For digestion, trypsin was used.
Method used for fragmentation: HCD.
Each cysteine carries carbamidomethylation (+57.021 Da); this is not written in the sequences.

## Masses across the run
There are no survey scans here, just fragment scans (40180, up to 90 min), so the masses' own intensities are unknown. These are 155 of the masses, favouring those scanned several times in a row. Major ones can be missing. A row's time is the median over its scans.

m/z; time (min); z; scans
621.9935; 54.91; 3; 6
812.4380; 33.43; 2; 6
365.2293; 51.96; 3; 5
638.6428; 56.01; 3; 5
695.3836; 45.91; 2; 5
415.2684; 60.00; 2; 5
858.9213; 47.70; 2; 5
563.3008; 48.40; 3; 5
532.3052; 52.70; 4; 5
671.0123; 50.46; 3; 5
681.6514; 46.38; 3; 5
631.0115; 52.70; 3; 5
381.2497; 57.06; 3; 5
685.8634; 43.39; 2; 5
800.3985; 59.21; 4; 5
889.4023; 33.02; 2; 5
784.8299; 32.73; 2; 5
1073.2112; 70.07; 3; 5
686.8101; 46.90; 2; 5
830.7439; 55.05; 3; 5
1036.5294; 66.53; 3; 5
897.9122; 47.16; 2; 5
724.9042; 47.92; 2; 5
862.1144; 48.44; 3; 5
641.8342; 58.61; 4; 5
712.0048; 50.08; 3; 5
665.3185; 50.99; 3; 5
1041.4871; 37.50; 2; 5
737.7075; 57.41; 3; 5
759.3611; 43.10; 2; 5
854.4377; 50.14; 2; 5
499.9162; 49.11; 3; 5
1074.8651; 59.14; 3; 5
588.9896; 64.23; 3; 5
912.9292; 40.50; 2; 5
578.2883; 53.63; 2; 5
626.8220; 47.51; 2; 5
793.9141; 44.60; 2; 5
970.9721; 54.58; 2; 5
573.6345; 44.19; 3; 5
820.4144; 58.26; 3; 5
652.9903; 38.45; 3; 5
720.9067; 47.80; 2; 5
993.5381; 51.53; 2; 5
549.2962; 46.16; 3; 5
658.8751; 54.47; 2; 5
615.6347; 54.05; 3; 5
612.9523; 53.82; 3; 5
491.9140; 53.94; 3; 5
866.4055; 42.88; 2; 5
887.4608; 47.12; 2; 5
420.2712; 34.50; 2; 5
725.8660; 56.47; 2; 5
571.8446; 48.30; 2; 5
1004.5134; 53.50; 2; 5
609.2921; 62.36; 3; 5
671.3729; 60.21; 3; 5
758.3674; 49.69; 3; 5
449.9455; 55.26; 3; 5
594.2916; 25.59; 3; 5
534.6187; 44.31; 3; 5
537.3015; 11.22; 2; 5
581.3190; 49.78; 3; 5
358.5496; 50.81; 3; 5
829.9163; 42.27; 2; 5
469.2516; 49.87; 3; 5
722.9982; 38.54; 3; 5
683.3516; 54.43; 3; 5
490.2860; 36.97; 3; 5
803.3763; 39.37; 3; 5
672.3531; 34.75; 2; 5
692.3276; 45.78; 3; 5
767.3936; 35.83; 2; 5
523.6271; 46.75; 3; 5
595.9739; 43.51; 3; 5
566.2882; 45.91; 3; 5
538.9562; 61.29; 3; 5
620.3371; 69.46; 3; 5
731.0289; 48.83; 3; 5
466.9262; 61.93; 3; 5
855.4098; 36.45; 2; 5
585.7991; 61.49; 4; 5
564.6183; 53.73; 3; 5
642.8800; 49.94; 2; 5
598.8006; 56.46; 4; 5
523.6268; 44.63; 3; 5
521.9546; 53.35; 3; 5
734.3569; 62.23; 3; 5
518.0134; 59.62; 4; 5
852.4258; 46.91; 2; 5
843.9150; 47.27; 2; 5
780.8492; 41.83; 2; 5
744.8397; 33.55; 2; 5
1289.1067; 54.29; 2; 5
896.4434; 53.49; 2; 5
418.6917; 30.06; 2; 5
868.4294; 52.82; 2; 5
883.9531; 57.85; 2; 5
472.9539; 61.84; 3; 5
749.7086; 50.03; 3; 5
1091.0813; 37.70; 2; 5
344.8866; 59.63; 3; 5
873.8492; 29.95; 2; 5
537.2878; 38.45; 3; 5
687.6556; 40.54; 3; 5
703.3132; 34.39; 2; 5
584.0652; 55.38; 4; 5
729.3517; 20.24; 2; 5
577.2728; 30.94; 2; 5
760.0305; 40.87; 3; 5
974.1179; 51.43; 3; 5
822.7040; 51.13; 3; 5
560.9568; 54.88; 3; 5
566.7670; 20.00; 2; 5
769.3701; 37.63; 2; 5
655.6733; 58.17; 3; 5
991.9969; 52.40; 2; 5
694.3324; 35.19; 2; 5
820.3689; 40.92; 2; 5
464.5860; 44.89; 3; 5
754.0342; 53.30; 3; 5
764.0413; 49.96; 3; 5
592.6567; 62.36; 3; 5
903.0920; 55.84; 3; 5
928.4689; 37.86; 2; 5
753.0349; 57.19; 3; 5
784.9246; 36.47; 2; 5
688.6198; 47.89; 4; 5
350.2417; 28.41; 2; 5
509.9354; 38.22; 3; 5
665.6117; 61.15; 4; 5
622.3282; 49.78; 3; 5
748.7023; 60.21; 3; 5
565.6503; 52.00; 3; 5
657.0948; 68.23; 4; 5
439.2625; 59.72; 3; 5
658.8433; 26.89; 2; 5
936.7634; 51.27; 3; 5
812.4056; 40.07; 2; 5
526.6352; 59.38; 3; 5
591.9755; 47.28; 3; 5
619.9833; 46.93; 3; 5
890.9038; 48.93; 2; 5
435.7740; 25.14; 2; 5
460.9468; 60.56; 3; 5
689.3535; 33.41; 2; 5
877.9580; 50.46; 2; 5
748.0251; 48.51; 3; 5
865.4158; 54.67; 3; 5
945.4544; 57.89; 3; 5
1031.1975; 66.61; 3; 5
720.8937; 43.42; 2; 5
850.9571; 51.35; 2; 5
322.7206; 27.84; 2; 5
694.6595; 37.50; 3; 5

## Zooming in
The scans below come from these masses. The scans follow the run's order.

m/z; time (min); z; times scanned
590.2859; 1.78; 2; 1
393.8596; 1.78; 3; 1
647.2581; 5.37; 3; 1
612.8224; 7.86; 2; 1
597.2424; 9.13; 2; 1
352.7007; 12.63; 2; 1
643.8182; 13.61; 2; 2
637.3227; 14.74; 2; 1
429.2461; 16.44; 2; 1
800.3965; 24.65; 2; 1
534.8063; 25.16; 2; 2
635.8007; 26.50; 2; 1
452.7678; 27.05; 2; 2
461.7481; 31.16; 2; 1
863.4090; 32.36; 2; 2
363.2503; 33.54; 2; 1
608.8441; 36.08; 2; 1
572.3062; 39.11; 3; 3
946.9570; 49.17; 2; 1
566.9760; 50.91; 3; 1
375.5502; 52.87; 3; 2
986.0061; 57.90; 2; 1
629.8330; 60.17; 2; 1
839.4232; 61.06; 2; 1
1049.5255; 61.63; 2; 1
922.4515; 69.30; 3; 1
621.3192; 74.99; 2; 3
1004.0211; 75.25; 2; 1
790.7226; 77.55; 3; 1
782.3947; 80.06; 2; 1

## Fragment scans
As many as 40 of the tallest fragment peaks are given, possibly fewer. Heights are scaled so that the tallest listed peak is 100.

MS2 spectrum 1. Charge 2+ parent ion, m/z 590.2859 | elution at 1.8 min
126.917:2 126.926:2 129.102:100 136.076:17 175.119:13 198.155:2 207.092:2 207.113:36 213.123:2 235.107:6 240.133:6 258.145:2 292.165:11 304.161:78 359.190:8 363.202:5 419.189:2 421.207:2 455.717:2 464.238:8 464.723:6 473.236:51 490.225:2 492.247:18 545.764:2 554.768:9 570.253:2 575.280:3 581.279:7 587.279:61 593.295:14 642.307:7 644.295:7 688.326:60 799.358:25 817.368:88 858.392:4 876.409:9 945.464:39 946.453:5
Annotated peaks:
y1: 175.119
y2: 304.161
y3: 419.189
y4: 490.225
y5: 587.279
y6: 688.326
y7: 817.368
y8: 945.464
y8 2+: 473.236
y9 2+: 554.768
b2: 235.107
b3: 363.202
b4: 492.247
b5: 593.295
b8: 876.409
y5-NH3: 570.253
y7-H2O: 799.358
y8-NH3 2+: 464.723
y9-H2O 2+: 545.764
b5-H2O: 575.280
b8-H2O: 858.392
a2: 207.113
parent-H2O 2+: 581.279
internal KE-H2O: 240.133
internal KE: 258.145
internal YK: 292.165
internal KET: 359.190
internal YKE: 421.207
imm. Y: 136.076
Best hit: AYKETPADER (confident)

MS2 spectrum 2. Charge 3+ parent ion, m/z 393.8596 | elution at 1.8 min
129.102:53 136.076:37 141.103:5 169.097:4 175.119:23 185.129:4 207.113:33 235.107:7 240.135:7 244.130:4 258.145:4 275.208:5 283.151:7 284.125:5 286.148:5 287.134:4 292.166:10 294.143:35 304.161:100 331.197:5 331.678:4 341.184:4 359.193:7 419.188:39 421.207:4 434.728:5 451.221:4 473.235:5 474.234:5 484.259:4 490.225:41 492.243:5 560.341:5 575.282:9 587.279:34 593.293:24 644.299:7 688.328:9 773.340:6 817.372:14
Same neutral mass as scan 1, in a different charge state and at about the same time. Recurring here: scan 1's y1, y2, y3, y4, y5, y6, y7 and y8 2+.
Annotated peaks:
y1: 175.119
y2: 304.161
y3: 419.188
y4: 490.225
y5: 587.279
y5 2+: 294.143
y6: 688.328
y7: 817.372
y8 2+: 473.235
b2: 235.107
b4: 492.243
b5: 593.293
y2-H2O: 286.148
y2-NH3: 287.134
b4-H2O: 474.234
b5-H2O: 575.282
a2: 207.113
internal PA-CO: 141.103
internal PA: 169.097
internal KE-H2O: 240.135
internal KE: 258.145
internal PAD: 284.125
internal YK: 292.166
internal KET-H2O: 341.184
internal KET: 359.193
internal YKE: 421.207
imm. Y: 136.076
Best hit: AYKETPADER (confident)

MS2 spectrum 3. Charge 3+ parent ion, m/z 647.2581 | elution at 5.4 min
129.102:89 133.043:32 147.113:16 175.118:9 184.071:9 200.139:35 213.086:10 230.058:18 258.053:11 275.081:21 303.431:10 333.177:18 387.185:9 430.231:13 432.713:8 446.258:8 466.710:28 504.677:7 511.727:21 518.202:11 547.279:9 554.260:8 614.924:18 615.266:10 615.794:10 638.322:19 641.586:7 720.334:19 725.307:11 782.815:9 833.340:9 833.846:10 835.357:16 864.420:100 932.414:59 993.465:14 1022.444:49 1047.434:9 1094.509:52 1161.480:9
Annotated peaks:
y1: 147.113
y3: 333.177
y4: 446.258
y6: 720.334
y7: 835.357
y8: 932.414
y8 2+: 466.710
y9: 1047.434
y10: 1161.480
y12 2+: 725.307
y13 2+: 782.815
y14 2+: 833.340
b2: 275.081
b8 2+: 504.677
y1-H2O: 129.102
b2-NH3: 258.053
a1: 133.043
parent-NH3 3+: 641.586
internal DCKN: 518.202
y14 2+ isotope: 833.846
Best hit: CNTDCKNDPDNCIGEK (confident)

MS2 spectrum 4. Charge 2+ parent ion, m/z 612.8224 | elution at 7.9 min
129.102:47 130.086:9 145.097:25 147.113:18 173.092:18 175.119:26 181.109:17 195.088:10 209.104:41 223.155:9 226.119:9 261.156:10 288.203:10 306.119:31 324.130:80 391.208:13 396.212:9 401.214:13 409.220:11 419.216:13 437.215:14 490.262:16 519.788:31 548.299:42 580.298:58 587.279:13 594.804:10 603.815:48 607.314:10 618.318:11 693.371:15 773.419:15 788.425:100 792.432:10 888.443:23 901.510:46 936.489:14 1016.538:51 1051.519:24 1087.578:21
Annotated peaks:
y1: 147.113
y2: 261.156
y5: 490.262
y6: 618.318
y8: 788.425
y9: 901.510
y10 2+: 519.788
y11 2+: 548.299
b3: 324.130
b4: 437.215
b6: 607.314
y1-H2O: 129.102
y1-NH3: 130.086
y4-H2O: 401.214
b3-H2O: 306.119
a4: 409.220
parent-H2O 2+: 603.815
internal GH: 195.088
Best hit: EGHIGLQAGTNK (confident)

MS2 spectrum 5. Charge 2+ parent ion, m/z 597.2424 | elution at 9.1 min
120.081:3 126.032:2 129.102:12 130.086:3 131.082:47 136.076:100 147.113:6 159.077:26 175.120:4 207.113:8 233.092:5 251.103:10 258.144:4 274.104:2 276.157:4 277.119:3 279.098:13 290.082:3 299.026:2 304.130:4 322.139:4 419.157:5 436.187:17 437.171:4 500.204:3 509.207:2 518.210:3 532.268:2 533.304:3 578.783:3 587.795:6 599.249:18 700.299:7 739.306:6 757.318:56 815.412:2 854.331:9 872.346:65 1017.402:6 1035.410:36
Annotated peaks:
y1: 147.113
y2: 276.157
y3: 436.187
y4: 599.249
y5: 700.299
y6: 757.318
y7: 872.346
y8: 1035.410
y8 2+: 518.210
b2: 159.077
b3: 322.139
b4: 437.171
y1-H2O: 129.102
y1-NH3: 130.086
y2-H2O: 258.144
y6-H2O: 739.306
y7-H2O: 854.331
y8-H2O: 1017.402
y8-H2O 2+: 509.207
b3-H2O: 304.130
b4-H2O: 419.157
a2: 131.082
internal YD-CO: 251.103
internal DGT: 274.104
internal YD: 279.098
internal CE: 290.082
imm. Y: 136.076
Best hit: SAYDGTYCEK (confident)

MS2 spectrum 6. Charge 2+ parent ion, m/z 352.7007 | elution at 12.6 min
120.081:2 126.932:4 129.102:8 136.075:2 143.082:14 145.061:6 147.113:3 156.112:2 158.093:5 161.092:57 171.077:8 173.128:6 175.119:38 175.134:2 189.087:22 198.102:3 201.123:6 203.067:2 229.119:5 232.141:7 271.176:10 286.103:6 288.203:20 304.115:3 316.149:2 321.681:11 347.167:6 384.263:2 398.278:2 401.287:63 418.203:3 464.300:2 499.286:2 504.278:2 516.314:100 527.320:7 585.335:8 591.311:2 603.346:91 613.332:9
Annotated peaks: no ion series assigned
Best hit: none found

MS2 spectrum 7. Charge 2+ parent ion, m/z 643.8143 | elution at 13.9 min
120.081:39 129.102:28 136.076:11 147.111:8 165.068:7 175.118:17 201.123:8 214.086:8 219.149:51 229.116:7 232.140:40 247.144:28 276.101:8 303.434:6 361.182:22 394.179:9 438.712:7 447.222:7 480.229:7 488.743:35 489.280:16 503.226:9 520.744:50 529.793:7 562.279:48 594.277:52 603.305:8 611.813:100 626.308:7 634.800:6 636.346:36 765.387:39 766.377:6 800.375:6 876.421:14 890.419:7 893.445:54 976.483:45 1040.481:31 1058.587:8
Annotated peaks:
y1: 175.118
y2: 232.140
y3: 361.182
y4: 489.280
y5: 636.346
y6: 765.387
y7: 893.445
y7 2+: 447.222
y8: 1040.481
y8 2+: 520.744
y9 2+: 594.277
b2: 247.144
b3: 394.179
y7-NH3: 876.421
y7-NH3 2+: 438.712
y8-CH4SO: 976.483
y8-CH4SO 2+: 488.743
y9-CH4SO 2+: 562.279
a2: 219.149
parent-CH4SO 2+: 611.813
internal M(ox)Q: 276.101
imm. F: 120.081
Best hit: VFM(ox)QEFKEGR (confident)

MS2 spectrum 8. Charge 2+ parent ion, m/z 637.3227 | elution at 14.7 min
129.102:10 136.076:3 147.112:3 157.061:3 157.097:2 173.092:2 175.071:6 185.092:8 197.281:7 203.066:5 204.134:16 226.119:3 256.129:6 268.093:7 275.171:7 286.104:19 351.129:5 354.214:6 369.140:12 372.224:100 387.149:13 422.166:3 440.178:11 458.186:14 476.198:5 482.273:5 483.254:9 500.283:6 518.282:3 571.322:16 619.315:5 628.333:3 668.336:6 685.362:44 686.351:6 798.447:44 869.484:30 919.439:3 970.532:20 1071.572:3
Annotated peaks:
y1: 147.112
y2: 204.134
y3: 275.171
y4: 372.224
y5: 500.283
y6: 571.322
y7: 685.362
y8: 798.447
y9: 869.484
y10: 970.532
y11: 1071.572
b2: 203.066
b5: 476.198
y1-H2O: 129.102
y4-H2O: 354.214
y5-NH3: 483.254
y7-NH3: 668.336
b3-H2O: 286.104
b4-H2O: 387.149
b5-H2O: 458.186
a2: 175.071
internal TA: 173.092
internal QP: 226.119
Best hit: DSTTALNAQPAGK (confident)

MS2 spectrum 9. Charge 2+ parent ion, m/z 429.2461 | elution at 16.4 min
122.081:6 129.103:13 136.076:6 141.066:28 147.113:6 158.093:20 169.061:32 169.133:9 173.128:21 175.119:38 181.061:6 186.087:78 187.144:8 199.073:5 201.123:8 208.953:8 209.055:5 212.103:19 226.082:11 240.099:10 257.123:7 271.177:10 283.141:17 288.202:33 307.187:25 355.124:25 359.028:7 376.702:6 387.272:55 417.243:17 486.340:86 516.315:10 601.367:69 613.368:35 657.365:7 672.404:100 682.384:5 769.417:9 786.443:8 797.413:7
Annotated peaks:
y1: 175.119
y2: 288.202
y3: 387.272
y4: 486.340
y5: 601.367
y6: 672.404
y7: 786.443
b2: 186.087
b3: 257.123
y2-NH3: 271.177
y7-NH3: 769.417
b2-NH3: 169.061
b3-NH3: 240.099
b4-NH3: 355.124
a2: 158.093
Best hit: ANADVVLR (confident)

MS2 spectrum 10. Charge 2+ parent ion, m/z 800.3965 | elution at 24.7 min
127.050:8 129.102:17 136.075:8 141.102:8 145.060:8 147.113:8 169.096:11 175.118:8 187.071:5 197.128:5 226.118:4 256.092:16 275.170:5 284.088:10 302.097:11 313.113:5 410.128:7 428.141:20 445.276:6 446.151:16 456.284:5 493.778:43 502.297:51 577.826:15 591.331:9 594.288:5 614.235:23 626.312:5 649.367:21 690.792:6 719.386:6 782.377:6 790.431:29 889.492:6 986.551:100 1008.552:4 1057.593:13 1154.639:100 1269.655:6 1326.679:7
Annotated peaks:
y1: 147.113
y5: 591.331
y6: 719.386
y7: 790.431
y8: 889.492
y9: 986.551
y9 2+: 493.778
y10: 1057.593
y11: 1154.639
y11 2+: 577.826
y12: 1269.655
y13: 1326.679
b2: 145.060
b5: 446.151
b7: 614.235
y1-H2O: 129.102
b2-H2O: 127.050
b3-H2O: 256.092
b4-H2O: 313.113
b5-H2O: 428.141
internal PA-CO: 141.102
internal PA: 169.096
internal EG: 187.071
internal PV: 197.128
internal EGD-H2O: 284.088
internal EGD: 302.097
internal PVAQTE: 626.312
Best hit: GSEGDPAPVAQTELTK (confident)

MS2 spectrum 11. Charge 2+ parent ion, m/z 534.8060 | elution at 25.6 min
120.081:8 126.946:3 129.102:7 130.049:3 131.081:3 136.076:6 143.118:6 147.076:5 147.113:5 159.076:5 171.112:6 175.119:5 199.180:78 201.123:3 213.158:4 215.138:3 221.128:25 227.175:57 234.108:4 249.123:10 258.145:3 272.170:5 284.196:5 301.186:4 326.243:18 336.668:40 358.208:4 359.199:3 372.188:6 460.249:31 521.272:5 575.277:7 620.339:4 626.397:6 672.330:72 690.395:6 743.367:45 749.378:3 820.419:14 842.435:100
Annotated peaks:
y1: 175.119
y2: 272.170
y3: 359.199
y4: 460.249
y5: 575.277
y6: 672.330
y6 2+: 336.668
y7: 743.367
y7 2+: 372.188
y8: 842.435
b2: 227.175
b3: 326.243
a2: 199.180
internal VA-CO: 143.118
internal VA: 171.112
internal IV: 213.158
internal IVA: 284.196
Best hit: LIVAPDTSPR (confident)

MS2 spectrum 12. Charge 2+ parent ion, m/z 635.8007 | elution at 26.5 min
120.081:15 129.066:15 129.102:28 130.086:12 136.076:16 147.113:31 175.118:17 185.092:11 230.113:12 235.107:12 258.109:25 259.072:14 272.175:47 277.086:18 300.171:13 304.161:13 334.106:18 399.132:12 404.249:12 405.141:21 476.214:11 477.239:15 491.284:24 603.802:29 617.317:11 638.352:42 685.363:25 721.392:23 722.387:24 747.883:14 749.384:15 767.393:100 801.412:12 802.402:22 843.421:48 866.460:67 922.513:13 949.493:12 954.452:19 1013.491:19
Annotated peaks:
y1: 147.113
y4: 404.249
y5: 491.284
y6: 638.352
y7: 767.393
y8: 866.460
y9: 1013.491
b2: 129.066
b3: 258.109
b4: 405.141
y1-H2O: 129.102
y1-NH3: 130.086
y7-H2O: 749.384
y9-CH4SO: 949.493
a3: 230.113
parent-CH4SO 2+: 603.802
internal FS: 235.107
internal EM(ox)-H2O: 259.072
internal EM(ox): 277.086
internal GEM(ox): 334.106
imm. F: 120.081
Best hit: AGEM(ox)VEFSSGLK (confident)

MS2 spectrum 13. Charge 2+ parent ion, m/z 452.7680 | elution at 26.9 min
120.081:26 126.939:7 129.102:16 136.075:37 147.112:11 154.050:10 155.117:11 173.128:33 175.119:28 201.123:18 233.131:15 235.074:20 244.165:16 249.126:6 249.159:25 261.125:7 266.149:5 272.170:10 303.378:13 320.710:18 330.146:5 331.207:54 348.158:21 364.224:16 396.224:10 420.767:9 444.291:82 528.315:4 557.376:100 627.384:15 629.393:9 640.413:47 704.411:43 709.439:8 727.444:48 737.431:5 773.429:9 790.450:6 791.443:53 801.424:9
Annotated peaks:
y1: 175.119
y3: 331.207
y4: 444.291
y5: 557.376
y6: 704.411
y7: 791.443
y7 2+: 396.224
b2: 201.123
b3: 348.158
y6-CH4SO: 640.413
y7-CH4SO: 727.444
y7-H2O: 773.429
y7-CH4SO 2+: 364.224
b3-H2O: 330.146
a2: 173.128
parent-CH4SO 2+: 420.767
internal M(ox)I-CO: 233.131
internal SM(ox): 235.074
internal M(ox)I: 261.125
Best hit: LSM(ox)IIGVR (confident)

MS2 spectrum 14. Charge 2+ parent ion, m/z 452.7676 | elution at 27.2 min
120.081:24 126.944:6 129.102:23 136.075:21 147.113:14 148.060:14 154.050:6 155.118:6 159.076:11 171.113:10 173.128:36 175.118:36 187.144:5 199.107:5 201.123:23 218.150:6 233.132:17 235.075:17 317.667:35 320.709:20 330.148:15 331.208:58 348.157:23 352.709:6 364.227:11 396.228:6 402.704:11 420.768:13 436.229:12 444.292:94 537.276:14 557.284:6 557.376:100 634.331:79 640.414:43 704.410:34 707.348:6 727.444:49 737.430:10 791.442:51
Same precursor as scan 13 and at about the same time. Shared peaks include that scan's b3, y1, y3, y4, y5, y6, y7 and y7 2+.
Annotated peaks:
y1: 175.118
y3: 331.208
y4: 444.292
y5: 557.376
y6: 704.410
y6 2+: 352.709
y7: 791.442
y7 2+: 396.228
b2: 201.123
b3: 348.157
y6-CH4SO: 640.414
y6-CH4SO 2+: 320.709
y7-CH4SO: 727.444
y7-CH4SO 2+: 364.227
b3-H2O: 330.148
a2: 173.128
parent-CH4SO 2+: 420.768
internal IG: 171.113
internal SM(ox): 235.075
Best hit: LSM(ox)IIGVR (confident)

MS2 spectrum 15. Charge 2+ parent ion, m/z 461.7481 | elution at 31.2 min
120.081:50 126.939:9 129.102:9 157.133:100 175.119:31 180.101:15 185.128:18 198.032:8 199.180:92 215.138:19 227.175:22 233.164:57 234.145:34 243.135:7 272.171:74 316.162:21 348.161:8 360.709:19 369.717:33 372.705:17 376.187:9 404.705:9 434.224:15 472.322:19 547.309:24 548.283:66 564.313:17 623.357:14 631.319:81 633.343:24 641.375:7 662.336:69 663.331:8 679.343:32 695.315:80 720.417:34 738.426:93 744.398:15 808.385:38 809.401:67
Annotated peaks:
y2: 234.145
y4: 434.224
y5: 547.309
y6: 662.336
y7: 809.401
b3: 376.187
y1-H2O: 129.102
a2: 233.164
imm. F: 120.081
Best hit: IFDLAESK (probable)

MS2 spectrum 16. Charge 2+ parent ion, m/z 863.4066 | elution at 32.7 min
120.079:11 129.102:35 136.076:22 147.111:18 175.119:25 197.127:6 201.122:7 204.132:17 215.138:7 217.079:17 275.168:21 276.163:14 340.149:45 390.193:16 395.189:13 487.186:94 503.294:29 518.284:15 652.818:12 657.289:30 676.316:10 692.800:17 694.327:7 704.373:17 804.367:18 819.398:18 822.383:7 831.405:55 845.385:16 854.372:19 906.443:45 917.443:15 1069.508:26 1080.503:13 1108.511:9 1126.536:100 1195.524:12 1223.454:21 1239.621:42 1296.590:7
Annotated peaks:
y1: 147.111
y2: 204.132
y3: 275.168
y4: 390.193
y5: 518.284
y8: 819.398
y9: 906.443
y10: 1069.508
y11: 1126.536
y12: 1239.621
b3: 340.149
b4: 487.186
b6: 657.289
y1-H2O: 129.102
y11-H2O: 1108.511
imm. Y: 136.076
Best hit: (pyro)-QEVM(ox)LGYSDSVKDAGK (confident)

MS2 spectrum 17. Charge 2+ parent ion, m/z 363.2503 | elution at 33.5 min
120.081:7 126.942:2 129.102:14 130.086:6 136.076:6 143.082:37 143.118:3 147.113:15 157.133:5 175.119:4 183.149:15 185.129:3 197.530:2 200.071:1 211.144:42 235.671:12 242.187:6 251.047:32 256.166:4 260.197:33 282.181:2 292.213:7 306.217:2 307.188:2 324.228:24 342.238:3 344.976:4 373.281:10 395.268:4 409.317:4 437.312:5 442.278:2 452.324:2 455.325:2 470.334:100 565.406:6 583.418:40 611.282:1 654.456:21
Annotated peaks:
y1: 147.113
y2: 260.197
y3: 373.281
y4: 470.334
y4 2+: 235.671
y5: 583.418
y5 2+: 292.213
y6: 654.456
b2: 143.082
b3: 256.166
y1-H2O: 129.102
y1-NH3: 130.086
y2-H2O: 242.187
y4-H2O: 452.324
internal AL-CO: 157.133
internal LP-CO: 183.149
internal AL: 185.129
internal LP: 211.144
internal ALP: 282.181
internal LPL: 324.228
internal ALPL: 395.268
internal LPLL: 437.312
Best hit: AALPLLK (unlikely); alternatively AALPILK (unlikely); alternatively AAIPLLK (unlikely)
The sequence fits with Ile and with Leu.

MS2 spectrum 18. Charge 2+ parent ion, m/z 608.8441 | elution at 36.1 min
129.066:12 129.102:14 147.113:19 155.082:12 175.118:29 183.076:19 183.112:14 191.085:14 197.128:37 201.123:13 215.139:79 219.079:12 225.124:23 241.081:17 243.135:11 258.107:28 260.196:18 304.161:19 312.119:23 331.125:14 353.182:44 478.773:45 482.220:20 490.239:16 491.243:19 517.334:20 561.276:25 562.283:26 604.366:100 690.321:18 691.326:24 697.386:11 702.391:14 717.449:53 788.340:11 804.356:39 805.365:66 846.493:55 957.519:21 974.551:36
Annotated peaks:
y1: 147.113
y2: 260.196
y5: 517.334
y6: 604.366
y7: 717.449
y8: 846.493
y9: 974.551
b2: 243.135
y1-H2O: 129.102
y9-NH3: 957.519
y9-H2O 2+: 478.773
b2-H2O: 225.124
b3-H2O: 353.182
b4-H2O: 482.220
a2: 215.139
internal IS-H2O: 183.112
internal IS: 201.123
internal QE: 258.107
Best hit: EIQEISSGILK (confident)

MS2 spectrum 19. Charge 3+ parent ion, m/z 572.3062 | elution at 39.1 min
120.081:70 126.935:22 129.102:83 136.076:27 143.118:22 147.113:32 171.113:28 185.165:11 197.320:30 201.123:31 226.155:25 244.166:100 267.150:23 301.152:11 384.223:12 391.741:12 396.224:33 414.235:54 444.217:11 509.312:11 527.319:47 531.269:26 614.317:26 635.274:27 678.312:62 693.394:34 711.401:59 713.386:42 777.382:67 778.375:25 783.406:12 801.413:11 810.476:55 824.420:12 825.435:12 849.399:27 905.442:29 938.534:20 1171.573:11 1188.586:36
Annotated peaks:
y1: 147.113
y2: 244.166
y6: 678.312
y7: 777.382
y8: 905.442
y11: 1188.586
y15 2+: 801.413
b2: 171.113
b4: 414.235
b5: 527.319
b7: 711.401
b8: 810.476
b9: 938.534
y1-H2O: 129.102
y2-H2O: 226.155
y4-H2O: 384.223
y6-CH4SO: 614.317
y7-CH4SO: 713.386
y8-H2O 2+: 444.217
y11-NH3: 1171.573
b4-H2O: 396.224
b5-H2O: 509.312
b7-H2O: 693.394
a2: 143.118
internal GDK: 301.152
Best hit: IGDKLPSVQVM(ox)EGTPK (confident)

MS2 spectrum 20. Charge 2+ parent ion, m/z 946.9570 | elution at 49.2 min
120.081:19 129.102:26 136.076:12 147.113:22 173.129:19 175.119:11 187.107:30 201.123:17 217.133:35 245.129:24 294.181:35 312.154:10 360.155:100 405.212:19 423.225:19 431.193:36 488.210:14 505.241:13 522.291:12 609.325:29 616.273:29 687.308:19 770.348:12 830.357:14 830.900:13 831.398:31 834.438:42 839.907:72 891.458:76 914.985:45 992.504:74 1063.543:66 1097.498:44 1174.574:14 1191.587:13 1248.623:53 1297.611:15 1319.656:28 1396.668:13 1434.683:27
Annotated peaks:
y1: 147.113
y2: 294.181
y3: 423.225
y4: 522.291
y5: 609.325
y8: 834.438
y9: 891.458
y10: 992.504
y11: 1063.543
y12: 1191.587
y13: 1248.623
y14: 1319.656
y15: 1434.683
y17 2+: 839.907
b3: 312.154
y1-H2O: 129.102
y3-H2O: 405.212
y12-NH3: 1174.574
y17-H2O 2+: 830.900
y17-NH3 2+: 831.398
a2: 187.107
internal PF-CO: 217.133
internal PF: 245.129
internal PFD: 360.155
internal PFDA: 431.193
internal PFDAG: 488.210
internal PFDAGQ: 616.273
imm. F: 120.081
Best hit: DVPFDAGQATGPGASVEFK (confident)

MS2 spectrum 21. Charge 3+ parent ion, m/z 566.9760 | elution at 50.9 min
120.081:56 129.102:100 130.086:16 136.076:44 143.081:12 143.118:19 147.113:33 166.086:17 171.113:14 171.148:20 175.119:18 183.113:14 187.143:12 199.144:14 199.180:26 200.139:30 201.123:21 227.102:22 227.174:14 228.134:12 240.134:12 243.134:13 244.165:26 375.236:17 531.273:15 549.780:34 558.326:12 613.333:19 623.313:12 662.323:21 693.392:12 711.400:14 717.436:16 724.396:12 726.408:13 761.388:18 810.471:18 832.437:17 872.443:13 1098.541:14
Against scan 19, this peptide measures about 15.99 Da lighter. Shared peaks include that scan's b2, b7, b8, y1 and y2. Moved by the same mass: scan 19's y6 to 662.323, y7 to 761.388.
Annotated peaks:
y1: 147.113
y2: 244.165
y5: 531.273
y6: 662.323
y7: 761.388
b2: 171.113
b7: 711.400
b8: 810.471
y1-H2O: 129.102
y1-NH3: 130.086
b7-H2O: 693.392
a2: 143.118
Best hit: IGDKLPSVQVMEGTPK (confident)

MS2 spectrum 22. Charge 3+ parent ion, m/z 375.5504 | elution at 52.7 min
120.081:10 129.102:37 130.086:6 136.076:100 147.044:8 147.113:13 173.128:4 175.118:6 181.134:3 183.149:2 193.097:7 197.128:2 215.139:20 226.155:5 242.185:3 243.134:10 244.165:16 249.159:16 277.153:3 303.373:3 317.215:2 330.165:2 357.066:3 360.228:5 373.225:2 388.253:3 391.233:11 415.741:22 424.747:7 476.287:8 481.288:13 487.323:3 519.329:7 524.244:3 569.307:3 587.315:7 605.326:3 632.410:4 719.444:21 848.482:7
Annotated peaks:
y1: 147.113
y2: 244.165
y3: 391.233
y4: 519.329
y5: 632.410
y6: 719.444
y6 2+: 360.228
y7: 848.482
y7 2+: 424.747
y8 2+: 481.288
b2: 277.153
y1-H2O: 129.102
y1-NH3: 130.086
y2-H2O: 226.155
y3-H2O: 373.225
y7-H2O 2+: 415.741
a2: 249.159
internal LE-CO: 215.139
internal IK: 242.185
internal LE: 243.134
internal LES: 330.165
internal SIKF: 476.287
imm. F: 120.081
imm. Y: 136.076
Best hit: YLESIKFPK (confident)

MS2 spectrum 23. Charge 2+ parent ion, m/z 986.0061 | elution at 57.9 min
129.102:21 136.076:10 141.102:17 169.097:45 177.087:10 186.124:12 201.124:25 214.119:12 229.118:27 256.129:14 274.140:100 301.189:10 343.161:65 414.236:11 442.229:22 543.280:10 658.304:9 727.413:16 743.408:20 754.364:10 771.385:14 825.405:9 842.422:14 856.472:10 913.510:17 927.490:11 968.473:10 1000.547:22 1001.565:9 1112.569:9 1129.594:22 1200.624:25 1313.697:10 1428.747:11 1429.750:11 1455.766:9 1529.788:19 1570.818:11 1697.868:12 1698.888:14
Annotated peaks:
y2: 177.087
y3: 274.140
y7: 743.408
y9: 913.510
y10: 1000.547
y11: 1129.594
y12: 1200.624
y13: 1313.697
y14: 1428.747
y15: 1529.788
b2: 229.118
b3: 343.161
b4: 442.229
b5: 543.280
b6: 658.304
b7: 771.385
b8: 842.422
b14: 1455.766
b16: 1697.868
y3-H2O: 256.129
y11-NH3: 1112.569
b7-NH3: 754.364
b8-NH3: 825.405
a2: 201.124
a4: 414.236
internal PA-CO: 141.102
internal PA: 169.097
internal NV-CO: 186.124
internal NV: 214.119
y14 isotope: 1429.750
Best hit: DLNVTDLAESGLKVNQPAS (confident)

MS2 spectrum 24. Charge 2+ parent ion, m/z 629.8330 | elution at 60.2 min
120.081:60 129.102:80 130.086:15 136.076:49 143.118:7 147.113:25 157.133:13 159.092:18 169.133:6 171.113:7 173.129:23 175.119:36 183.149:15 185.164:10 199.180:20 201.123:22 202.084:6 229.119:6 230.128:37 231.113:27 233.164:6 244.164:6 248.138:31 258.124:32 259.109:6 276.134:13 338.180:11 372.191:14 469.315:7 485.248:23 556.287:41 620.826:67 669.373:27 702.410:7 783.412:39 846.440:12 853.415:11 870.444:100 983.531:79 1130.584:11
Annotated peaks:
y1: 175.119
y2: 338.180
y3: 485.248
y4: 556.287
y5: 669.373
y6: 783.412
y7: 870.444
y8: 983.531
y9: 1130.584
b2: 276.134
y7-NH3: 853.415
b2-H2O: 258.124
b2-NH3: 259.109
b3-NH3: 372.191
a2: 248.138
parent-H2O 2+: 620.826
internal LS-CO: 173.129
internal LS: 201.123
internal SN: 202.084
imm. F: 120.081
imm. Y: 136.076
Best hit: QFLSNLAFYR (confident)

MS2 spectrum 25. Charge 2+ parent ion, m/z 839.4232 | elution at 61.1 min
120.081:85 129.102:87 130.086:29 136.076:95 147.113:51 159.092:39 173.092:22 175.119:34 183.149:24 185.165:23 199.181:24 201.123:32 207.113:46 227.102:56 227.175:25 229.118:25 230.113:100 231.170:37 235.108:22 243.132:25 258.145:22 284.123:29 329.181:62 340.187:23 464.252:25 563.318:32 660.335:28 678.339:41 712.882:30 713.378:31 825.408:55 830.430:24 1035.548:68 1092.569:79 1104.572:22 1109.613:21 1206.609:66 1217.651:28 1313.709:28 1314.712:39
Annotated peaks:
y2: 231.170
b2: 230.113
b3: 329.181
b6: 678.339
b6-H2O: 660.335
internal GPE: 284.123
internal PEL: 340.187
imm. Y: 136.076
Best hit: TQVYSVEDQGPELLV as its M+1 isotope (likely)

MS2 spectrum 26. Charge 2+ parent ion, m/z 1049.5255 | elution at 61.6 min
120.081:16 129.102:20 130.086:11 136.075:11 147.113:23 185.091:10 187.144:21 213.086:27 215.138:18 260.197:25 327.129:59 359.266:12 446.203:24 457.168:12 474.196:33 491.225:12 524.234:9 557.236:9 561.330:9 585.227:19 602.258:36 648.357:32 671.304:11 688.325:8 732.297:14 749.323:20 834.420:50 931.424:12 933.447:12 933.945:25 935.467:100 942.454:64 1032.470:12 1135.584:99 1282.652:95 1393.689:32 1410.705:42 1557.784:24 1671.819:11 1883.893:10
Annotated peaks:
y1: 147.113
y2: 260.197
y3: 359.266
y6: 648.357
y8: 834.420
y9: 935.467
y11: 1135.584
y12: 1282.652
y13: 1410.705
y14: 1557.784
y15: 1671.819
y17: 1883.893
y17 2+: 942.454
b2: 215.138
b6: 688.325
y1-H2O: 129.102
y1-NH3: 130.086
y13-NH3: 1393.689
y17-H2O 2+: 933.447
y17-NH3 2+: 933.945
b5-NH3: 524.234
b6-NH3: 671.304
b9-H2O: 1032.470
a2: 187.144
internal PD-CO: 185.091
internal PD: 213.086
internal PDN: 327.129
internal PDNF: 474.196
internal PDNFQ: 602.258
internal PDNFQF: 749.323
imm. F: 120.081
Best hit: LTPDNFQFSITGESSDVLK (likely)

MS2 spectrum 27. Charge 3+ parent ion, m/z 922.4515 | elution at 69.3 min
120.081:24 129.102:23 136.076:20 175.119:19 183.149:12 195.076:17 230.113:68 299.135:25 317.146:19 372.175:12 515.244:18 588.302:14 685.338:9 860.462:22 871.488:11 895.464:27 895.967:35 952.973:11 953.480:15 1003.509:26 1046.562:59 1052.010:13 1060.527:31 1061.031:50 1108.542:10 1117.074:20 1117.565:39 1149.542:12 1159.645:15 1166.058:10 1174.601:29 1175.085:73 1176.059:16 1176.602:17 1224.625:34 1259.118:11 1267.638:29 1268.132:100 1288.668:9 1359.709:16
Annotated peaks:
y1: 175.119
y7: 860.462
y10 2+: 588.302
y16 2+: 895.464
y17 2+: 952.973
y18 2+: 1003.509
y19 2+: 1061.031
y20 2+: 1117.565
y21 2+: 1175.085
y22 2+: 1224.625
y23 2+: 1268.132
b2: 230.113
b3: 317.146
y19-H2O 2+: 1052.010
y20-H2O 2+: 1108.542
y21-H2O 2+: 1166.058
y23-H2O 2+: 1259.118
b3-H2O: 299.135
y16 2+ isotope: 895.967
y17 2+ isotope: 953.480
Best hit: TQSVDLN(deam)TDTSLVVDISDALSERER as its M+1 isotope (probable)

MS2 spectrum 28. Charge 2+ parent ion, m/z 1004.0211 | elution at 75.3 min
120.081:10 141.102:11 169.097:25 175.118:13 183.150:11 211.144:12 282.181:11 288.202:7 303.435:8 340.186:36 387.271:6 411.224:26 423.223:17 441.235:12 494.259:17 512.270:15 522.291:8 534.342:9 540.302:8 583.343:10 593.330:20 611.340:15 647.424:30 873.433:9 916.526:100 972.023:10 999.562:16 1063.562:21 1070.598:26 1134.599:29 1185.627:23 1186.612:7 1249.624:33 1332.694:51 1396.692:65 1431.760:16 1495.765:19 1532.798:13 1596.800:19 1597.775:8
Annotated peaks:
y1: 175.118
y2: 288.202
y3: 387.271
y4: 534.342
y5: 647.424
y8: 916.526
y9: 1063.562
y10: 1134.599
y11: 1249.624
y12: 1396.692
y13: 1495.765
y14: 1596.800
b2: 169.097
b3: 282.181
b4: 411.224
b5: 512.270
b6: 611.340
b8: 873.433
y9-CH4SO: 999.562
y10-CH4SO: 1070.598
y11-CH4SO: 1185.627
y12-CH4SO: 1332.694
y13-CH4SO: 1431.760
b5-H2O: 494.259
b6-H2O: 593.330
a2: 141.102
a6: 583.343
parent-CH4SO 2+: 972.023
internal PL-CO: 183.150
internal PL: 211.144
internal PLE: 340.186
internal PLET: 441.235
internal PLETV: 540.302
imm. F: 120.081
Best hit: APLETVFDAM(ox)PGDIFVLR (likely); alternatively APIETVFDAM(ox)PGDLFVLR (unlikely)
The sequence fits with Ile and with Leu.

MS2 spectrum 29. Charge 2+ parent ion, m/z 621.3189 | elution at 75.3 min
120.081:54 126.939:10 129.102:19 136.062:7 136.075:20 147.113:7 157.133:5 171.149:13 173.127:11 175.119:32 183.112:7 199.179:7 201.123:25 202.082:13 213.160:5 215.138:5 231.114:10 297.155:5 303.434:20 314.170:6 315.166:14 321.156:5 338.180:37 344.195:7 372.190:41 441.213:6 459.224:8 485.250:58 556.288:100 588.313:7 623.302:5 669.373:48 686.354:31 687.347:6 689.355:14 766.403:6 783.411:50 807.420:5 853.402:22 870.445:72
Compared with scan 24, this peptide measures about 17.03 Da lighter. Recurring here: scan 24's y1, y2, y3, y4, y5, y6 and y7.
Annotated peaks:
y1: 175.119
y2: 338.180
y3: 485.250
y4: 556.288
y5: 669.373
y6: 783.411
y7: 870.445
b3: 372.190
b4: 459.224
b6: 686.354
y2-NH3: 321.156
b4-H2O: 441.213
a2: 231.114
a3: 344.195
internal LS-CO: 173.127
internal LS-H2O: 183.112
internal LS: 201.123
internal SN: 202.082
internal LSN-H2O: 297.155
internal LSN: 315.166
imm. F: 120.081
imm. Y: 136.075
Best hit: (pyro)-QFLSNLAFYR (confident)

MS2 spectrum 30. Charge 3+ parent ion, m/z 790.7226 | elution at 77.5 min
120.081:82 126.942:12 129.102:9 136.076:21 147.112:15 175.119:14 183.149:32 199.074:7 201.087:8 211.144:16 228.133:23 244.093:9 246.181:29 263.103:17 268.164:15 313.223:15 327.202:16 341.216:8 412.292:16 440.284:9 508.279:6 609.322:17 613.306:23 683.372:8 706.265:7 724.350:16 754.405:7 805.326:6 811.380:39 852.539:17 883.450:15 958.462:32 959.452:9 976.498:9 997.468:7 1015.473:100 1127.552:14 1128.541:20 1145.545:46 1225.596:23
Annotated peaks:
y1: 147.112
y2: 246.181
y4: 508.279
y5: 609.322
y6: 724.350
y7: 811.380
y8: 958.462
y9: 1015.473
y10: 1128.541
y11: 1225.596
y11 2+: 613.306
b3: 228.133
b4: 341.216
b5: 440.284
b8: 683.372
b9: 754.405
b10: 883.450
b12: 1145.545
y1-H2O: 129.102
y9-H2O: 997.468
b12-H2O: 1127.552
a4: 313.223
a5: 412.292
internal PL-CO: 183.149
internal EA: 201.087
internal PL: 211.144
internal GGE: 244.093
internal FD: 263.103
internal PLG: 268.164
internal GGLV: 327.202
imm. F: 120.081
Best hit: LGGLVGGEAEFDPLGFSDTFDVK (confident)

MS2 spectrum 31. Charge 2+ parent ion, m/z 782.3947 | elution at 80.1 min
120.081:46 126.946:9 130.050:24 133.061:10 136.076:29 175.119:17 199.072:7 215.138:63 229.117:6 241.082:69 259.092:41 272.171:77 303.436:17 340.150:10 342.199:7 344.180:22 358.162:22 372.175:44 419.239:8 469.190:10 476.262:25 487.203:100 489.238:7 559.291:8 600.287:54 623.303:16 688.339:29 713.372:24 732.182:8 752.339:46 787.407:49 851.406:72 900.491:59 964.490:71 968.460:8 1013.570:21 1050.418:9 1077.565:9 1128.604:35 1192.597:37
Annotated peaks:
y1: 175.119
y2: 272.171
y3: 419.239
y4: 476.262
y5: 623.303
y6: 752.339
y7: 851.406
y8: 964.490
y9: 1077.565
y10: 1192.597
b1: 130.050
b2: 259.092
b3: 372.175
b4: 487.203
b5: 600.287
b6: 713.372
y6-CH4SO: 688.339
y7-CH4SO: 787.407
y8-CH4SO: 900.491
y9-CH4SO: 1013.570
y10-CH4SO: 1128.604
b2-H2O: 241.082
b4-H2O: 469.190
a3: 344.180
internal ID: 229.117
internal EID-H2O: 340.150
internal EID: 358.162
internal LVEM(ox): 489.238
imm. F: 120.081
Best hit: (ac)-SEIDILVEM(ox)GFPR (probable)

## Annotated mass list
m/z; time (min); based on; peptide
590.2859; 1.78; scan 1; AYKETPADER
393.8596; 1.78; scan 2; AYKETPADER
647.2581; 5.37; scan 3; CNTDCKNDPDNCIGEK
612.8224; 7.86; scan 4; EGHIGLQAGTNK
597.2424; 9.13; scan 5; SAYDGTYCEK
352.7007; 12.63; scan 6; unlabelled
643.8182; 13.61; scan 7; VFM(ox)QEFKEGR
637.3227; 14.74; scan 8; DSTTALNAQPAGK
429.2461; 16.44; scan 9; ANADVVLR
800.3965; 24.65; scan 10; GSEGDPAPVAQTELTK
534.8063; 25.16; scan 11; LIVAPDTSPR
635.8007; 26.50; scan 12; AGEM(ox)VEFSSGLK
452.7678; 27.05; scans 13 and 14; LSM(ox)IIGVR
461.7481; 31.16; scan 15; IFDLAESK
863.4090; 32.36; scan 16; (pyro)-QEVM(ox)LGYSDSVKDAGK
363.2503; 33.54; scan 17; AALPLLK (I or L uncertain)
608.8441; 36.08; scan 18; EIQEISSGILK
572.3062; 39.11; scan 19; IGDKLPSVQVM(ox)EGTPK
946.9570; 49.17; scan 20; DVPFDAGQATGPGASVEFK
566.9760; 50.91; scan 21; IGDKLPSVQVMEGTPK
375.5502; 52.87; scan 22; YLESIKFPK
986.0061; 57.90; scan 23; DLNVTDLAESGLKVNQPAS
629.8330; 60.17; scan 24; QFLSNLAFYR
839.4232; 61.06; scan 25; TQVYSVEDQGPELLV as its M+1 isotope (uncertain)
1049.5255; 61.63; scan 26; LTPDNFQFSITGESSDVLK (uncertain)
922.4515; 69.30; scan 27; TQSVDLN(deam)TDTSLVVDISDALSERER as its M+1 isotope
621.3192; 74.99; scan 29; (pyro)-QFLSNLAFYR
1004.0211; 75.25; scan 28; APLETVFDAM(ox)PGDIFVLR (I or L uncertain)
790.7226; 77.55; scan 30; LGGLVGGEAEFDPLGFSDTFDVK
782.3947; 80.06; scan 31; (ac)-SEIDILVEM(ox)GFPR